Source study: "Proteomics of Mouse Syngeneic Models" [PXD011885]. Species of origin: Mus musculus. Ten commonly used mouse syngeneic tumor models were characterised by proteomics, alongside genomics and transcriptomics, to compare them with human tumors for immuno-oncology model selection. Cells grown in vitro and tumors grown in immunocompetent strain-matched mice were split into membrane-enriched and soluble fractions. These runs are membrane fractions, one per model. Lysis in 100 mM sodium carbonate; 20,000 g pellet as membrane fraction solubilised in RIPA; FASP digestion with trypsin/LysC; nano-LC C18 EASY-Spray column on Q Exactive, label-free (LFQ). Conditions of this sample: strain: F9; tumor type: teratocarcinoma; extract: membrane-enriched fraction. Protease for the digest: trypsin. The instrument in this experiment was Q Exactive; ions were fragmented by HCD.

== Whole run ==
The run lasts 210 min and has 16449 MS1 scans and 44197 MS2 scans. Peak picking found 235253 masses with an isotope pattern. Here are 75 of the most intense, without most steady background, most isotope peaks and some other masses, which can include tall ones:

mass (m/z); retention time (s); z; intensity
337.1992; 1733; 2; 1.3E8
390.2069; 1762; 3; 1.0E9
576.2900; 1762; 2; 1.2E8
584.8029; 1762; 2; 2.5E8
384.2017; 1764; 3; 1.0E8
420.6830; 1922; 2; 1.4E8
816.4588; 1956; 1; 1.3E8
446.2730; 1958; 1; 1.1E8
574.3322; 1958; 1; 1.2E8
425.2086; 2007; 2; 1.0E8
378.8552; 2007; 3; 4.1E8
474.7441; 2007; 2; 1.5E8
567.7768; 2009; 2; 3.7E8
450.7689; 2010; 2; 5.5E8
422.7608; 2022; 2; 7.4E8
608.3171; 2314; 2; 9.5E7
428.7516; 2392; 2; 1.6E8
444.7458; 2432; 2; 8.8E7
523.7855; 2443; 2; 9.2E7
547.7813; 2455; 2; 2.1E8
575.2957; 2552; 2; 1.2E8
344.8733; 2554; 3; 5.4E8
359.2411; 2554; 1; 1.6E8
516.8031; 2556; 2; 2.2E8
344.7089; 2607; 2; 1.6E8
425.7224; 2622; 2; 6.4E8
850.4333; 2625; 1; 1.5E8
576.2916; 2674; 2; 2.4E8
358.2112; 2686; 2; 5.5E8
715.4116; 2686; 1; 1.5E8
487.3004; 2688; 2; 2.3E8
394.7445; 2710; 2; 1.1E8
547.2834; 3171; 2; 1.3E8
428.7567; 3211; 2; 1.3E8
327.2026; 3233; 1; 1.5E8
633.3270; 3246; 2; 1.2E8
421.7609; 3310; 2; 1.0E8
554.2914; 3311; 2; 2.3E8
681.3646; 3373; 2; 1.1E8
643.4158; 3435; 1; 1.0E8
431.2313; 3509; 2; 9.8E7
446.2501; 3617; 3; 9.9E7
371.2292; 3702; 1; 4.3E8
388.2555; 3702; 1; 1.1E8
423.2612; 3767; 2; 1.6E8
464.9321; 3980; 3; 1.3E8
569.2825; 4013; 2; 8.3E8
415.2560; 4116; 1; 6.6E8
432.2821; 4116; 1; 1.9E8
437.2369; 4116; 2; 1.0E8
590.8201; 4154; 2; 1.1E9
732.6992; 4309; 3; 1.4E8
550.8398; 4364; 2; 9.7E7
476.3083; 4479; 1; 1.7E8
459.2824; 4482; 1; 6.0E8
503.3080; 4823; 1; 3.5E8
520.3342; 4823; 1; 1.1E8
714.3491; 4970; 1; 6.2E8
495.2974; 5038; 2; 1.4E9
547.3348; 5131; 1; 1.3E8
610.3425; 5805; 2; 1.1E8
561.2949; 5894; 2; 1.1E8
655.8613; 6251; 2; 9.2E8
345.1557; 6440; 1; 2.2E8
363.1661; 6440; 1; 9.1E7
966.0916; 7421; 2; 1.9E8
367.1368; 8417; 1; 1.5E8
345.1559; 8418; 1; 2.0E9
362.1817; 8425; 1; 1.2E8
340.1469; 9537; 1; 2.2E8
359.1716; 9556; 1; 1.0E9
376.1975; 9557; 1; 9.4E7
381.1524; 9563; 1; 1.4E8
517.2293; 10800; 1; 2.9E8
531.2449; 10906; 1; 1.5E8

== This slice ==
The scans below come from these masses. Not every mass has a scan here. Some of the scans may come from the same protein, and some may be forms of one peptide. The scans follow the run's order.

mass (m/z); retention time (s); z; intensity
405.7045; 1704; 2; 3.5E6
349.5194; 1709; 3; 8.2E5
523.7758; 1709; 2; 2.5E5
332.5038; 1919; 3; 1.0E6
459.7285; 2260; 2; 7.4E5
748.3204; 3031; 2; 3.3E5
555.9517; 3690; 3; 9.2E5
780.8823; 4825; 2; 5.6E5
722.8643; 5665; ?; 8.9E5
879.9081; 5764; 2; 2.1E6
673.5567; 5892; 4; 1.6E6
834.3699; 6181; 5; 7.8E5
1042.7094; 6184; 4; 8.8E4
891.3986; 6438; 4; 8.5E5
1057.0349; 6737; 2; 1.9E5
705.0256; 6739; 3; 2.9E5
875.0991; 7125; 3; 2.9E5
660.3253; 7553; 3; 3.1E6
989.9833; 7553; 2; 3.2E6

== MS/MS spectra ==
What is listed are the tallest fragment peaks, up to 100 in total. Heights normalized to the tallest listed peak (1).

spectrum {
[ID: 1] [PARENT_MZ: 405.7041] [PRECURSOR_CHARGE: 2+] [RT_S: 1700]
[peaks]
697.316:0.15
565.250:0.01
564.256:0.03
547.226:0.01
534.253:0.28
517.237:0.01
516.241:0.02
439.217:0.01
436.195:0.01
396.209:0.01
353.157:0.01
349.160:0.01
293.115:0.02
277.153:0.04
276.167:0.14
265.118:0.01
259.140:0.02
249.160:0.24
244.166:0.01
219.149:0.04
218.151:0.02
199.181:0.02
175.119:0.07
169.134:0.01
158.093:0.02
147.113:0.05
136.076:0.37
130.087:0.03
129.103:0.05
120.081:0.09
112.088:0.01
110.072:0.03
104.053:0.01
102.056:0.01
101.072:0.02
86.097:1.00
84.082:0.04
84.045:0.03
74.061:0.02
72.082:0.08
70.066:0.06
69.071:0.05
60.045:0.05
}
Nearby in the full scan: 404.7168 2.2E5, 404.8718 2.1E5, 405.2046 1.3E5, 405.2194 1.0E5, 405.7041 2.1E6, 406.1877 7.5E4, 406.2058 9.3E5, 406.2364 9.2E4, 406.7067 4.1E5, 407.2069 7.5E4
Suggested sequence: unidentified

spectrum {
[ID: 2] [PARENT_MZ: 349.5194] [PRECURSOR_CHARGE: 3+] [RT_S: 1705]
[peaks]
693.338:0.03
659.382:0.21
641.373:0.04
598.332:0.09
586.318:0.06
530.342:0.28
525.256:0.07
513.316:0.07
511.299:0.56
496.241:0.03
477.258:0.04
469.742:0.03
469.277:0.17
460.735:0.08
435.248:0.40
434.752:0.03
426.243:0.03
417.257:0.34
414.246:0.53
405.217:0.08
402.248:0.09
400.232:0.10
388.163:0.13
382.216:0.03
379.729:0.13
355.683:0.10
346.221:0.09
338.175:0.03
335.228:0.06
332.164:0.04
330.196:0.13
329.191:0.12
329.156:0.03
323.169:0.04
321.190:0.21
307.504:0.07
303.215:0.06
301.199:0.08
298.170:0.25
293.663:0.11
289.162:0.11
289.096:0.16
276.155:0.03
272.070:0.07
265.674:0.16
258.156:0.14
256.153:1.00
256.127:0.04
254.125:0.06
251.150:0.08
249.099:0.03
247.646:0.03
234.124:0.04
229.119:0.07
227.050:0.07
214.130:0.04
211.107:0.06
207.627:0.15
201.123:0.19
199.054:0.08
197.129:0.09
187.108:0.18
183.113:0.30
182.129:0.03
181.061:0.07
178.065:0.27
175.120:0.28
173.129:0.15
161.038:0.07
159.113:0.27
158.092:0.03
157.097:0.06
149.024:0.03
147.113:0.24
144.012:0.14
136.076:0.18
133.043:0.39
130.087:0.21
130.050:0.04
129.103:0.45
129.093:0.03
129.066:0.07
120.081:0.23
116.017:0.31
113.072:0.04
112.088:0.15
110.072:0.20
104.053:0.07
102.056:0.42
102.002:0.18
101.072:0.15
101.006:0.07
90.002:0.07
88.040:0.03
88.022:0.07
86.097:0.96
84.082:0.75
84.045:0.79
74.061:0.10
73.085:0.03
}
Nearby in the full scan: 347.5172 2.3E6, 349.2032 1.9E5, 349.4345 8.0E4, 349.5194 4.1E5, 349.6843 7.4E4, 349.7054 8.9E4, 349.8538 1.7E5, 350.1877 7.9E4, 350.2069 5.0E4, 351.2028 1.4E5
Suggested sequence: C[+57.0215]QVELNRK (confidence 99%)
Fragment ions: 86.097 imm(L/I), 84.045 imm(E-H2O), 84.082 imm(K-NH3), 129.103 y1-H2O, 102.056 imm(E), 435.248 y7-NH3^2+, 133.043 a1, 417.257 y3, 530.342 y4, 147.113 y1, 321.190 y5-H2O^2+, 659.382 y5, 130.087 y1-NH3, 265.674 y4^2+, 289.096 b2, 101.072 imm(Q), 112.088 imm(R-NH3), 330.196 y5^2+, 379.729 y6^2+, 388.163 b3, 74.061 y1^2+, 400.232 y3-NH3, 272.070 b2-NH3, 513.316 y4-NH3, 303.215 y2, 641.373 y5-H2O, 434.752 y7-H2O^2+

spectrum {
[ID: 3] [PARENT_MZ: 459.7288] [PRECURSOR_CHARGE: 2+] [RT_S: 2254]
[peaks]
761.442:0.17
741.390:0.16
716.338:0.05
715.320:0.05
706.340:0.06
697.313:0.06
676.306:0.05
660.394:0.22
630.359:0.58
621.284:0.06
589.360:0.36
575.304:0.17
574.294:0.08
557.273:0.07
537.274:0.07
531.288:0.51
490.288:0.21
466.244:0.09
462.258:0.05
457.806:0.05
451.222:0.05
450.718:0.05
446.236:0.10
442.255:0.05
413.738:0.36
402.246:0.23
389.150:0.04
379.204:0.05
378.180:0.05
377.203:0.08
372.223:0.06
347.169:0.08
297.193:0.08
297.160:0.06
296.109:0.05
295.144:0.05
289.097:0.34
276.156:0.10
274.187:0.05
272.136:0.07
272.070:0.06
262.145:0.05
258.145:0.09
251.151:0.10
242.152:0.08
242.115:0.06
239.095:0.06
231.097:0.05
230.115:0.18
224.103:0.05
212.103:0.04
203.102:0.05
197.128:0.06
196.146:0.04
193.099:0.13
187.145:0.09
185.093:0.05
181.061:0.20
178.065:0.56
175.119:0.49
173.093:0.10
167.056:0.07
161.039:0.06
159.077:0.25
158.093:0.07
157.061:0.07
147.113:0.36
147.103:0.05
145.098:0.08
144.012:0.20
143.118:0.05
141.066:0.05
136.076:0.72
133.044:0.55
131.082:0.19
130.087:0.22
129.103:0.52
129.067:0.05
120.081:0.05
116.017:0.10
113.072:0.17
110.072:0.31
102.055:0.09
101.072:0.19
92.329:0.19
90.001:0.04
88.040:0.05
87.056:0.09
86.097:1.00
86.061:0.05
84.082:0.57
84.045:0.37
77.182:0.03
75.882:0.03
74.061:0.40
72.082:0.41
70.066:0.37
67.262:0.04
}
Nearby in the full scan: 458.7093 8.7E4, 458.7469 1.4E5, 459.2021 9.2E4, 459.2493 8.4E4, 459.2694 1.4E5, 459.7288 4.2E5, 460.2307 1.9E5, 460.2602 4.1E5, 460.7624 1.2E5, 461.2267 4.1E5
Relative to scan 2, the neutral mass is about 128.09 Da lighter. The peaks in common include that scan's b2. Shifted by that mass: that scan's y2 to 175.119 (y1 here), y4 to 402.246 (y3 here), y5 to 531.288 (y4 here).
Suggested sequence: C[+57.0215]QVELNR (confidence 85%)
Fragment ions: 86.097 imm(L/I), 630.359 y5, 133.044 a1, 531.288 y4, 175.119 y1, 72.082 imm(V), 84.045 imm(E-H2O), 289.097 b2, 402.246 y3, 101.072 imm(Q), 741.390 y6-NH3, 87.056 imm(N), 102.055 imm(E), 158.093 y1-NH3, 272.136 y2-NH3, 272.070 b2-NH3, 450.718 parent-H2O^2+

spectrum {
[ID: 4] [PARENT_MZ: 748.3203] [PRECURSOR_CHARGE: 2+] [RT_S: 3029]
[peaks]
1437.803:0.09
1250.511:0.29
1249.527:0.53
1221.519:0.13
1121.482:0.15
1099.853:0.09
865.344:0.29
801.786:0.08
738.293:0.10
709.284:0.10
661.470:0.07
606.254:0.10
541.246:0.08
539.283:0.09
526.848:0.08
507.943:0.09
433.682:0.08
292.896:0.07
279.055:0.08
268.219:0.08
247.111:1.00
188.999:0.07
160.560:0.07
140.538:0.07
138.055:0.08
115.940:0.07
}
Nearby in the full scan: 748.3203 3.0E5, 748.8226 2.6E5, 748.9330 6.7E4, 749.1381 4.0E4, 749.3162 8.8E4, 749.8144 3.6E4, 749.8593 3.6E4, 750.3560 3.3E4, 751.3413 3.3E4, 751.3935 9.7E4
Suggested sequence: RGTMC[+57.0215]MQQQQPM (confidence 85%)
Fragment ions: 247.111 y2, 1249.527 b10, 865.344 b7, 1121.482 b9, 606.254 b5

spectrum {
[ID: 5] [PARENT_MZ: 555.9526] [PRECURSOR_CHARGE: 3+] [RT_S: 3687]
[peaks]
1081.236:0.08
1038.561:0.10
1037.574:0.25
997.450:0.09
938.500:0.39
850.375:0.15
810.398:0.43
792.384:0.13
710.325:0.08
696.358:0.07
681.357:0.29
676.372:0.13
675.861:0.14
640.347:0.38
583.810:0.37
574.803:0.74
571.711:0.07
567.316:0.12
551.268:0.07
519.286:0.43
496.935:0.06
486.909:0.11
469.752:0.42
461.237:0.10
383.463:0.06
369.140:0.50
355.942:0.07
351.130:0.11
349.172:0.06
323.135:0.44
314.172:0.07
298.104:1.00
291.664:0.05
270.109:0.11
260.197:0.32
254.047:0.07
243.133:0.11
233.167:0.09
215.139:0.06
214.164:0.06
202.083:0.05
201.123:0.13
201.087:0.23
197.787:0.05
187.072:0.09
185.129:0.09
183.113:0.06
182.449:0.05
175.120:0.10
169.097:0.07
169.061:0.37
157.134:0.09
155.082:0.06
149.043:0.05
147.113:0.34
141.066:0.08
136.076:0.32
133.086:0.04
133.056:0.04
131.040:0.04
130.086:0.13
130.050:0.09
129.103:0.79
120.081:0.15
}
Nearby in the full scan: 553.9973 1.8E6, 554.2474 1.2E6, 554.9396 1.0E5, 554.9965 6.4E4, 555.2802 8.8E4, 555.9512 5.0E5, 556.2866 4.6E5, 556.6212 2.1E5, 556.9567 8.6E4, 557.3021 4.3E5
Suggested sequence: EGEALEVKENSGYLK (confidence 99%)
Fragment ions: 298.104 b3-H2O, 129.103 y1-H2O, 574.803 y10-H2O^2+, 369.140 b4-H2O, 810.398 y7, 519.286 y9^2+, 469.752 y8^2+, 938.500 y8, 640.347 y11^2+, 583.810 y10^2+, 169.061 b2-H2O, 147.113 y1, 136.076 imm(Y), 260.197 y2, 681.357 y6, 1037.574 y9, 201.087 int(EA), 675.861 y12^2+, 792.384 y7-H2O, 130.086 y1-NH3, 567.316 y5, 243.133 int(LE), 461.237 y8-NH3^2+, 157.134 int(AL-CO), 187.072 b2, 185.129 int(AL), 314.172 int(EAL), 215.139 int(LE-CO), 202.083 int(NS)

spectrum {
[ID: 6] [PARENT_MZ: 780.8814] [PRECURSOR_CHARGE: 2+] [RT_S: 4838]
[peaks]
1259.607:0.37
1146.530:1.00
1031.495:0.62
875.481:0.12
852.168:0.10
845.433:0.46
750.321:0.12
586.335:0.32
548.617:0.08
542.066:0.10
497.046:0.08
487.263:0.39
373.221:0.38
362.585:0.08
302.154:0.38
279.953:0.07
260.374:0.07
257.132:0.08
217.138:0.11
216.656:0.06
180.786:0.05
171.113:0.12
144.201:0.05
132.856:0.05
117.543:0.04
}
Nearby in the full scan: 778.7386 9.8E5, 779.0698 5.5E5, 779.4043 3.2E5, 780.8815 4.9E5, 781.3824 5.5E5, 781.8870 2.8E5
Suggested sequence: IGMIDGEC[+57.0215]VVNPTR (confidence 99%)
Fragment ions: 1146.530 y10, 1031.495 y9, 845.433 y7, 487.263 y4, 302.154 b3, 373.221 y3, 1259.607 y11, 586.335 y5, 171.113 b2

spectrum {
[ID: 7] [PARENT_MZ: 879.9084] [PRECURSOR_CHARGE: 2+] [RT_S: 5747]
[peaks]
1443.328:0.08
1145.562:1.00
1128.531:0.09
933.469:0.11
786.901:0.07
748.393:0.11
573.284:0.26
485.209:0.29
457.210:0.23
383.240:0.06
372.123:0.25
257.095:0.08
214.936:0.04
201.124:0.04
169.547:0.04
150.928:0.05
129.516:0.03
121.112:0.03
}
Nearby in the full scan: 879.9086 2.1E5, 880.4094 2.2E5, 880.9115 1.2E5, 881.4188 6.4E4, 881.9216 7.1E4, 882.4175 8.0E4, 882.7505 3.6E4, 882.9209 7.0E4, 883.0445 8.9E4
Suggested sequence: C[+39.9949]IDLEPDNATTYVHK (confidence 75%)
Fragment ions: 1145.562 y10, 485.209 b4, 573.284 y10^2+, 372.123 b3, 457.210 a4, 748.393 y6, 933.469 y8, 1128.531 y10-NH3, 257.095 b2, 383.240 y3

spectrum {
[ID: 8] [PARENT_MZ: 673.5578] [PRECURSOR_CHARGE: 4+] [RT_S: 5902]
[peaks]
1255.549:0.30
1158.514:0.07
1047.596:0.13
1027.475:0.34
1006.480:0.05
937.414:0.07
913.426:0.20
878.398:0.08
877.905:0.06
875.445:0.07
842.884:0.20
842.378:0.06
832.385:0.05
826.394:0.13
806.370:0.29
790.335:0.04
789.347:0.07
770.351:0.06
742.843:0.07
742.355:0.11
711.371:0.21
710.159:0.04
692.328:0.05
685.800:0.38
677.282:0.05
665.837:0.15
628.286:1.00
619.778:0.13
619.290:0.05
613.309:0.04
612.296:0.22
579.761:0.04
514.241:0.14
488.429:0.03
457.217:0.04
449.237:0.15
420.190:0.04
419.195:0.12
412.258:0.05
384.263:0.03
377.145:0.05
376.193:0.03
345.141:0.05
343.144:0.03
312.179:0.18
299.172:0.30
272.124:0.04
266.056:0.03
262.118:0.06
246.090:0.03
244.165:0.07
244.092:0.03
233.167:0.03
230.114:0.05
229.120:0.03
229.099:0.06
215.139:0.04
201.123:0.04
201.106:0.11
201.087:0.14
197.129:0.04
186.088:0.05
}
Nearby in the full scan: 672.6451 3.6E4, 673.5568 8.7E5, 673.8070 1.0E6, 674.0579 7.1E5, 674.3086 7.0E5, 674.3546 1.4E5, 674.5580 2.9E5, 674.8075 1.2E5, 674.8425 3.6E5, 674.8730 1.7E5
Suggested sequence: LSTQDFNMAAEIDPMNSDVYHHR (confidence 99%)
Fragment ions: 628.286 y10^2+, 685.800 y11^2+, 1027.475 y8, 806.370 b7, 612.296 y4, 711.371 y5, 913.426 y7, 312.179 y2, 449.237 y3, 514.241 y8^2+, 201.087 int(AE), 826.394 y6, 619.778 y10-NH3^2+, 419.195 y10^3+, 201.106 int(PM-CO), 937.414 b8, 1158.514 y9, 789.347 b7-NH3, 877.905 y15^2+, 262.118 int(FN), 842.378 y14^2+, 229.099 int(PM), 677.282 y11-NH3^2+, 345.141 int(TQD), 619.290 y10-H2O^2+, 377.145 int(DFN), 692.328 b6, 230.114 int(TQ), 579.761 y9^2+, 457.217 y7^2+, 272.124 int(AAE), 201.123 b2, 246.090 int(NM), 244.092 int(QD), 229.120 int(ID), 343.144 int(PMN)

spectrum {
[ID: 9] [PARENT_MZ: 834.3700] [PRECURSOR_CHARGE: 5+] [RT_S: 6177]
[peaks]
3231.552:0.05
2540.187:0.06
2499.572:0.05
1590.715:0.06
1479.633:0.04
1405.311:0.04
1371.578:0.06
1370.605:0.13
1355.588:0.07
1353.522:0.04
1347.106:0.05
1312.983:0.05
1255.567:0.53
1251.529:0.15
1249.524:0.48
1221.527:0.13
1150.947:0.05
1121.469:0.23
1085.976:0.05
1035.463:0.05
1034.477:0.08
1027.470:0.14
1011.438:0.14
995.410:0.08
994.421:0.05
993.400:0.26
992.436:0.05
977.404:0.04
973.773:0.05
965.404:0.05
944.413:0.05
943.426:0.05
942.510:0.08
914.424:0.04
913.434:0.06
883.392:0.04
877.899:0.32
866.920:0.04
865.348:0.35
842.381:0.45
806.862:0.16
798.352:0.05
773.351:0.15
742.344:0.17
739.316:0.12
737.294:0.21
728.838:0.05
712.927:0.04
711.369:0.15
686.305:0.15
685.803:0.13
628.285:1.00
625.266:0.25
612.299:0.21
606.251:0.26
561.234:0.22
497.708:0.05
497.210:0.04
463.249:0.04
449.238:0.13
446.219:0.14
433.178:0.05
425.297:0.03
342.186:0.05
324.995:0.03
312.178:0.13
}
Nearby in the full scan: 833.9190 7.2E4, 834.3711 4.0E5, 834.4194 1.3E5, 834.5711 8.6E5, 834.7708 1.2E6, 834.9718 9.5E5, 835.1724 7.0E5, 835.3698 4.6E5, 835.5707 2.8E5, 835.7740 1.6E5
Relative to scan 8, the neutral mass is about 1476.61 Da heavier. Shared peaks include that scan's y4, y5, y7, y8, y10^2+, y11^2+, y14^2+ and y15^2+.
Suggested sequence: RGTMC[+57.0215]MQQQQPMLSTQDFNMAAEIDPMNSDVYHHR (confidence 99%)
Fragment ions: 628.285 y10^2+, 1255.567 y10, 1249.524 b10, 842.381 y14^2+, 865.348 b7, 877.899 y15^2+, 606.251 b5, 993.400 b8, 625.266 b10^2+, 1121.469 b9, 561.234 b9^2+, 737.294 b6, 612.299 y4, 742.344 y12^2+, 806.862 y13^2+, 686.305 y11^2+ M+1, 711.369 y5, 1011.438 b17^2+, 1027.470 y8, 446.219 b4, 1370.605 y11, 685.803 y11^2+, 1221.527 a10, 449.238 y3, 312.178 y2, 739.316 b12^2+, 1590.715 b13, 913.434 y7, 943.426 y16^2+, 433.178 b7^2+, 342.186 int(PML), 497.708 b8^2+ M+1, 973.773 y25^3+, 798.352 y13-NH3^2+, 497.210 b8^2+

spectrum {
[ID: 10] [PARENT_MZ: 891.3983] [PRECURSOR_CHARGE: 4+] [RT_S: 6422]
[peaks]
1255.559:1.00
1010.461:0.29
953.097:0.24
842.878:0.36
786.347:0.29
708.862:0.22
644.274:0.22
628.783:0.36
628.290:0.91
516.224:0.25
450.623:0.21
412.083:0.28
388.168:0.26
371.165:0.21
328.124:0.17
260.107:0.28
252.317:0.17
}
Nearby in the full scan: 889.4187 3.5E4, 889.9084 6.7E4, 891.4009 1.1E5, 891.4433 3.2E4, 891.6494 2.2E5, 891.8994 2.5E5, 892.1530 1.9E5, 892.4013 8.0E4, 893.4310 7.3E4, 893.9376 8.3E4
Against scan 9, this peptide measures about 605.25 Da lighter. Recurring here: that scan's y10 and y10^2+. Shifted by that mass: scan 9's b7 to 260.107 (b2 here), b9 to 516.224 (b4 here), b10 to 644.274 (b5 here).
Suggested sequence: MQQQQPMLSTQDFNMAAEIDPMNSDVYHHR (confidence 60%)
Fragment ions: 1255.559 y10, 628.290 y10^2+, 1010.461 y8-NH3, 260.107 b2, 388.168 b3, 516.224 b4, 644.274 b5

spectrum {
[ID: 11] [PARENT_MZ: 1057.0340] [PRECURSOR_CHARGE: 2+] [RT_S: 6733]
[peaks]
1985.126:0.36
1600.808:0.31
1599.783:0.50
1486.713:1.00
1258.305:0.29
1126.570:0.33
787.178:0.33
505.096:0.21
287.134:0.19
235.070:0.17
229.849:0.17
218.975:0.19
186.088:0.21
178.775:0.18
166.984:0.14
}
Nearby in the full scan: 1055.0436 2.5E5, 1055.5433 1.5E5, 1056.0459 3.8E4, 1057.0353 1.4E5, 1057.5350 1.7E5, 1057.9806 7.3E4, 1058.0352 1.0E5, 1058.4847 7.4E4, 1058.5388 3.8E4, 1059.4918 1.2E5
Suggested sequence: GQTQVLC[+57.0215]TVTFDSLESSIK (confidence 90%)
Fragment ions: 1486.713 y13, 1599.783 y14, 1126.570 y10, 186.088 b2, 287.134 b3

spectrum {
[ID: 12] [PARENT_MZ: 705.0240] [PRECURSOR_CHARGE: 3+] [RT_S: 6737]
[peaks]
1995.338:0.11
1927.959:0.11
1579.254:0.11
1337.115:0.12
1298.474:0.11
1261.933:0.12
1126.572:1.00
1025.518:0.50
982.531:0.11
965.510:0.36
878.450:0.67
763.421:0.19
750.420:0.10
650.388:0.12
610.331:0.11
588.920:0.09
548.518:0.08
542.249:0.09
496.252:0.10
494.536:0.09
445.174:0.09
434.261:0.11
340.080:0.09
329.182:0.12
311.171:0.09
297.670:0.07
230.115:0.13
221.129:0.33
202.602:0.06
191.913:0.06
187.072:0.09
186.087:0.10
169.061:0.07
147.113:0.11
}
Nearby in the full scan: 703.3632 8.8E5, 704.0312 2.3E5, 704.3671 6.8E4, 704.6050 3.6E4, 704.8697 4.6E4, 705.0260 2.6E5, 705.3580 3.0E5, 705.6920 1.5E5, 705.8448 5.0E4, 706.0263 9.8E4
Suggested sequence: GQTQVLC[+57.0215]TVTFDSLESSIK (confidence 90%)
Fragment ions: 1126.572 y10, 878.450 y8, 1025.518 y9, 763.421 y7, 230.115 int(QT), 329.182 int(TQV), 434.261 y4, 1927.959 y17, 147.113 y1, 186.087 b2, 496.252 b5-H2O, 311.171 int(TQV-H2O), 169.061 b2-NH3

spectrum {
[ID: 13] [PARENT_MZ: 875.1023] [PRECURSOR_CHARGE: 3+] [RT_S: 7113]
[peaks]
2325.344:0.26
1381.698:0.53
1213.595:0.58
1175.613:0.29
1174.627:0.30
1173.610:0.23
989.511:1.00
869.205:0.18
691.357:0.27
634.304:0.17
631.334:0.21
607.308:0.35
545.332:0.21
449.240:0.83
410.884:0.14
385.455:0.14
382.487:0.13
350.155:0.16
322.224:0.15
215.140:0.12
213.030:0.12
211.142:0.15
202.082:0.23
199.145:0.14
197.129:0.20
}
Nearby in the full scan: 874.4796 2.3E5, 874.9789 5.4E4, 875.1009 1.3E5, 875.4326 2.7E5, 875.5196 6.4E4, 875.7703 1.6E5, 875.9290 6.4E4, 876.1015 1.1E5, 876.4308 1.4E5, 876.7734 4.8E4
Suggested sequence: SNIC[+57.0215]MPDPLLTPAPEDIQAGLAGDK (confidence 60%)
Fragment ions: 1213.595 y12, 1381.698 y14, 607.308 y12^2+, 691.357 y14^2+, 202.082 b2, 631.334 y7, 634.304 y13-NH3^2+

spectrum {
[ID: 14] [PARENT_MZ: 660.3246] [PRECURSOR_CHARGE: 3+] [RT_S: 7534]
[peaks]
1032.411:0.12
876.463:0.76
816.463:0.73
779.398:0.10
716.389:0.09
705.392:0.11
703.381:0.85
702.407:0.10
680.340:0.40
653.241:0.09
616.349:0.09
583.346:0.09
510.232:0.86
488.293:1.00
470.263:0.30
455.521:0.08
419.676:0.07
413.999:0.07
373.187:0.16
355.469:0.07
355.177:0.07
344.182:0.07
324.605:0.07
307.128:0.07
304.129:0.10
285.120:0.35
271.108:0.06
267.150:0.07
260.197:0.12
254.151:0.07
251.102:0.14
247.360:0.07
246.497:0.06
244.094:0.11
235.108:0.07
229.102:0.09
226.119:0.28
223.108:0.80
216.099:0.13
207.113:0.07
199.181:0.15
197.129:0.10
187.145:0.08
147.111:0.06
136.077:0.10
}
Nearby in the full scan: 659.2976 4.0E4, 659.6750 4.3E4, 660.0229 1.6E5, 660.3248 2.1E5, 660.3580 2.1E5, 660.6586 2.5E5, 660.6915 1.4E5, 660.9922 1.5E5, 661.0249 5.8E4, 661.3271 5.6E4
Suggested sequence: SYFSSFTDDIISQPMLK (confidence 90%)
Fragment ions: 488.293 y4, 703.381 y6, 223.108 a2, 816.463 y7, 226.119 int(QP), 251.102 b2, 216.099 int(SQ), 260.197 y2, 136.077 imm(Y), 229.102 int(PM), 616.349 y5, 207.113 int(FS-CO), 235.108 int(FS), 147.111 y1
Likely interfering peptide: IINELPQFFPVGLPQHE, charge 3, m/z 660.02; its peaks: 285.120 y2, 470.263 b4, 510.232 y4, 583.346 b5, 680.340 y6, 876.463 y8

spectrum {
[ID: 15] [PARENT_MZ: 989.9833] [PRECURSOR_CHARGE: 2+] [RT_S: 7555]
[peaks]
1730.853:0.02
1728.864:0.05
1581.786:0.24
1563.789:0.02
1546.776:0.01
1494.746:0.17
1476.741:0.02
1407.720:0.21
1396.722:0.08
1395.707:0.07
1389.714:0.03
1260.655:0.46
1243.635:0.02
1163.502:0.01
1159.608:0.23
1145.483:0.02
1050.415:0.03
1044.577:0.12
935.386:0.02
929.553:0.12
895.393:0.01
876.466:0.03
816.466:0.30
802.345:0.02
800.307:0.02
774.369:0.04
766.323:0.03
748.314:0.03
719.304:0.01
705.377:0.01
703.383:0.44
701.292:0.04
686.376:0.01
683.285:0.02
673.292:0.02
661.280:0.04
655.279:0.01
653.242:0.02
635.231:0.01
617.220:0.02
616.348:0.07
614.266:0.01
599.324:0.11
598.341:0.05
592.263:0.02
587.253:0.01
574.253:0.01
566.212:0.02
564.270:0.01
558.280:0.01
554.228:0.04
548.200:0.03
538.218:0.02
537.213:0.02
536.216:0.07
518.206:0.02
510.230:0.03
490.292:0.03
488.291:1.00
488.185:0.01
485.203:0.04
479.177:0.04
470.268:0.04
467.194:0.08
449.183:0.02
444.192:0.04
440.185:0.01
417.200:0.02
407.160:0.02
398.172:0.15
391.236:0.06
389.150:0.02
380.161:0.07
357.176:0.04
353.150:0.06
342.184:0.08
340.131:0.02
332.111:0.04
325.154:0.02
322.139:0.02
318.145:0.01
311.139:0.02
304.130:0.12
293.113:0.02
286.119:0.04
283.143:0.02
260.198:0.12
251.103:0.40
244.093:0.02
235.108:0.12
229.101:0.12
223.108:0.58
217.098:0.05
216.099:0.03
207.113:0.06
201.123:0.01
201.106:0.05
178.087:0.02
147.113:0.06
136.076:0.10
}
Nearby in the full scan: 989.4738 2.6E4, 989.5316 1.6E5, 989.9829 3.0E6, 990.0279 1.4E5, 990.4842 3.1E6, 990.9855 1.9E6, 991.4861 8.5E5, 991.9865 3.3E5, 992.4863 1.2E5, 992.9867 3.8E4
Same neutral mass as scan 14, in a different charge state and at about the same time. Shared peaks include that scan's b2, y1, y2, y4, y5, y6 and y7.
Suggested sequence: SYFSSFTDDIISQPMLK (confidence 99%)
Fragment ions: 488.291 y4, 223.108 a2, 1260.655 y11, 703.383 y6, 251.103 b2, 816.466 y7, 1581.786 y14, 1159.608 y10, 1407.720 y12, 1494.746 y13, 398.172 b3, 260.198 y2, 929.553 y8, 229.101 int(PM), 304.130 int(FSS-H2O), 1044.577 y9, 235.108 int(FS), 599.324 y5-NH3, 136.076 imm(Y), 342.184 int(PML), 467.194 b4-H2O, 616.348 y5, 380.161 b3-H2O, 207.113 int(FS-CO), 391.236 y3, 147.113 y1, 1728.864 y15, 201.106 int(PM-CO), 217.098 int(FS-H2O), 485.203 b4, 479.177 int(FTDD), 332.111 int(TDD), 554.228 b5-H2O, 444.192 int(SQPM), 701.292 b6-H2O, 1050.415 b9, 1389.714 y12-H2O, 216.099 int(SQ), 311.139 int(YF), 322.139 int(FSS), 802.345 b7-H2O, 1476.741 y13-H2O, 1145.483 b10-H2O, 1563.789 y14-H2O, 283.143 int(YF-CO), 1243.635 y11-NH3, 935.386 b8, 1163.502 b10, 201.123 int(IS), 719.304 b6

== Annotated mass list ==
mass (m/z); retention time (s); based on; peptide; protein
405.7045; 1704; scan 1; unlabelled; -
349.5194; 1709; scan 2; C[+57.0215]QVELNRK; Mrpl20
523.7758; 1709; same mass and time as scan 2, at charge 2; C[+57.0215]QVELNRK; Mrpl20
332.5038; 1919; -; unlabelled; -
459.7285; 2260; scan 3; C[+57.0215]QVELNR; Mrpl20
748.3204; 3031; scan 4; RGTMC[+57.0215]MQQQQPM; Tomm70
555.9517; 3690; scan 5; EGEALEVKENSGYLK; Tomm70
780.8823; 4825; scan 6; IGMIDGEC[+57.0215]VVNPTR; Pnpt1
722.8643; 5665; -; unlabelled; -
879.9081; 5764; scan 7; C[+39.9949]IDLEPDNATTYVHK (uncertain); Tomm70, if the peptide is right
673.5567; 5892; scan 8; LSTQDFNMAAEIDPMNSDVYHHR; Tomm70
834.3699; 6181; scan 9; RGTMC[+57.0215]MQQQQPMLSTQDFNMAAEIDPMNSDVYHHR; Tomm70
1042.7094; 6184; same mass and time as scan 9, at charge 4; RGTMC[+57.0215]MQQQQPMLSTQDFNMAAEIDPMNSDVYHHR; Tomm70
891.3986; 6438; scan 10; MQQQQPMLSTQDFNMAAEIDPMNSDVYHHR (uncertain); Tomm70, if the peptide is right
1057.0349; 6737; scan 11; GQTQVLC[+57.0215]TVTFDSLESSIK; Pnpt1
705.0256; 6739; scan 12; GQTQVLC[+57.0215]TVTFDSLESSIK; Pnpt1
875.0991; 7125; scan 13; SNIC[+57.0215]MPDPLLTPAPEDIQAGLAGDK (uncertain); Pop1, if the peptide is right
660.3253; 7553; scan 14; SYFSSFTDDIISQPMLK; Tomm70
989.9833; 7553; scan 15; SYFSSFTDDIISQPMLK; Tomm70

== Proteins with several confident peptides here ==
- Scans 2 and 3: 2 peptides of Large ribosomal subunit protein bL20m (Mrpl20, Q9CQL4). These scans cover residues 93-100 of its 149 residues.
- Scans 4, 5, 8, 9, 14 and 15: 5 peptides of Mitochondrial import receptor subunit TOM70 (Tomm70, Q9CZW5). These scans cover residues 262-278, 289-303 and 376-410 of its 611 residues. Scans 7 and 10 may belong here too.
- Scans 6, 11 and 12: 2 peptides of Polyribonucleotide nucleotidyltransferase 1, mitochondrial (Pnpt1, Q8K1R3). These scans cover residues 193-206 and 389-407 of its 783 residues.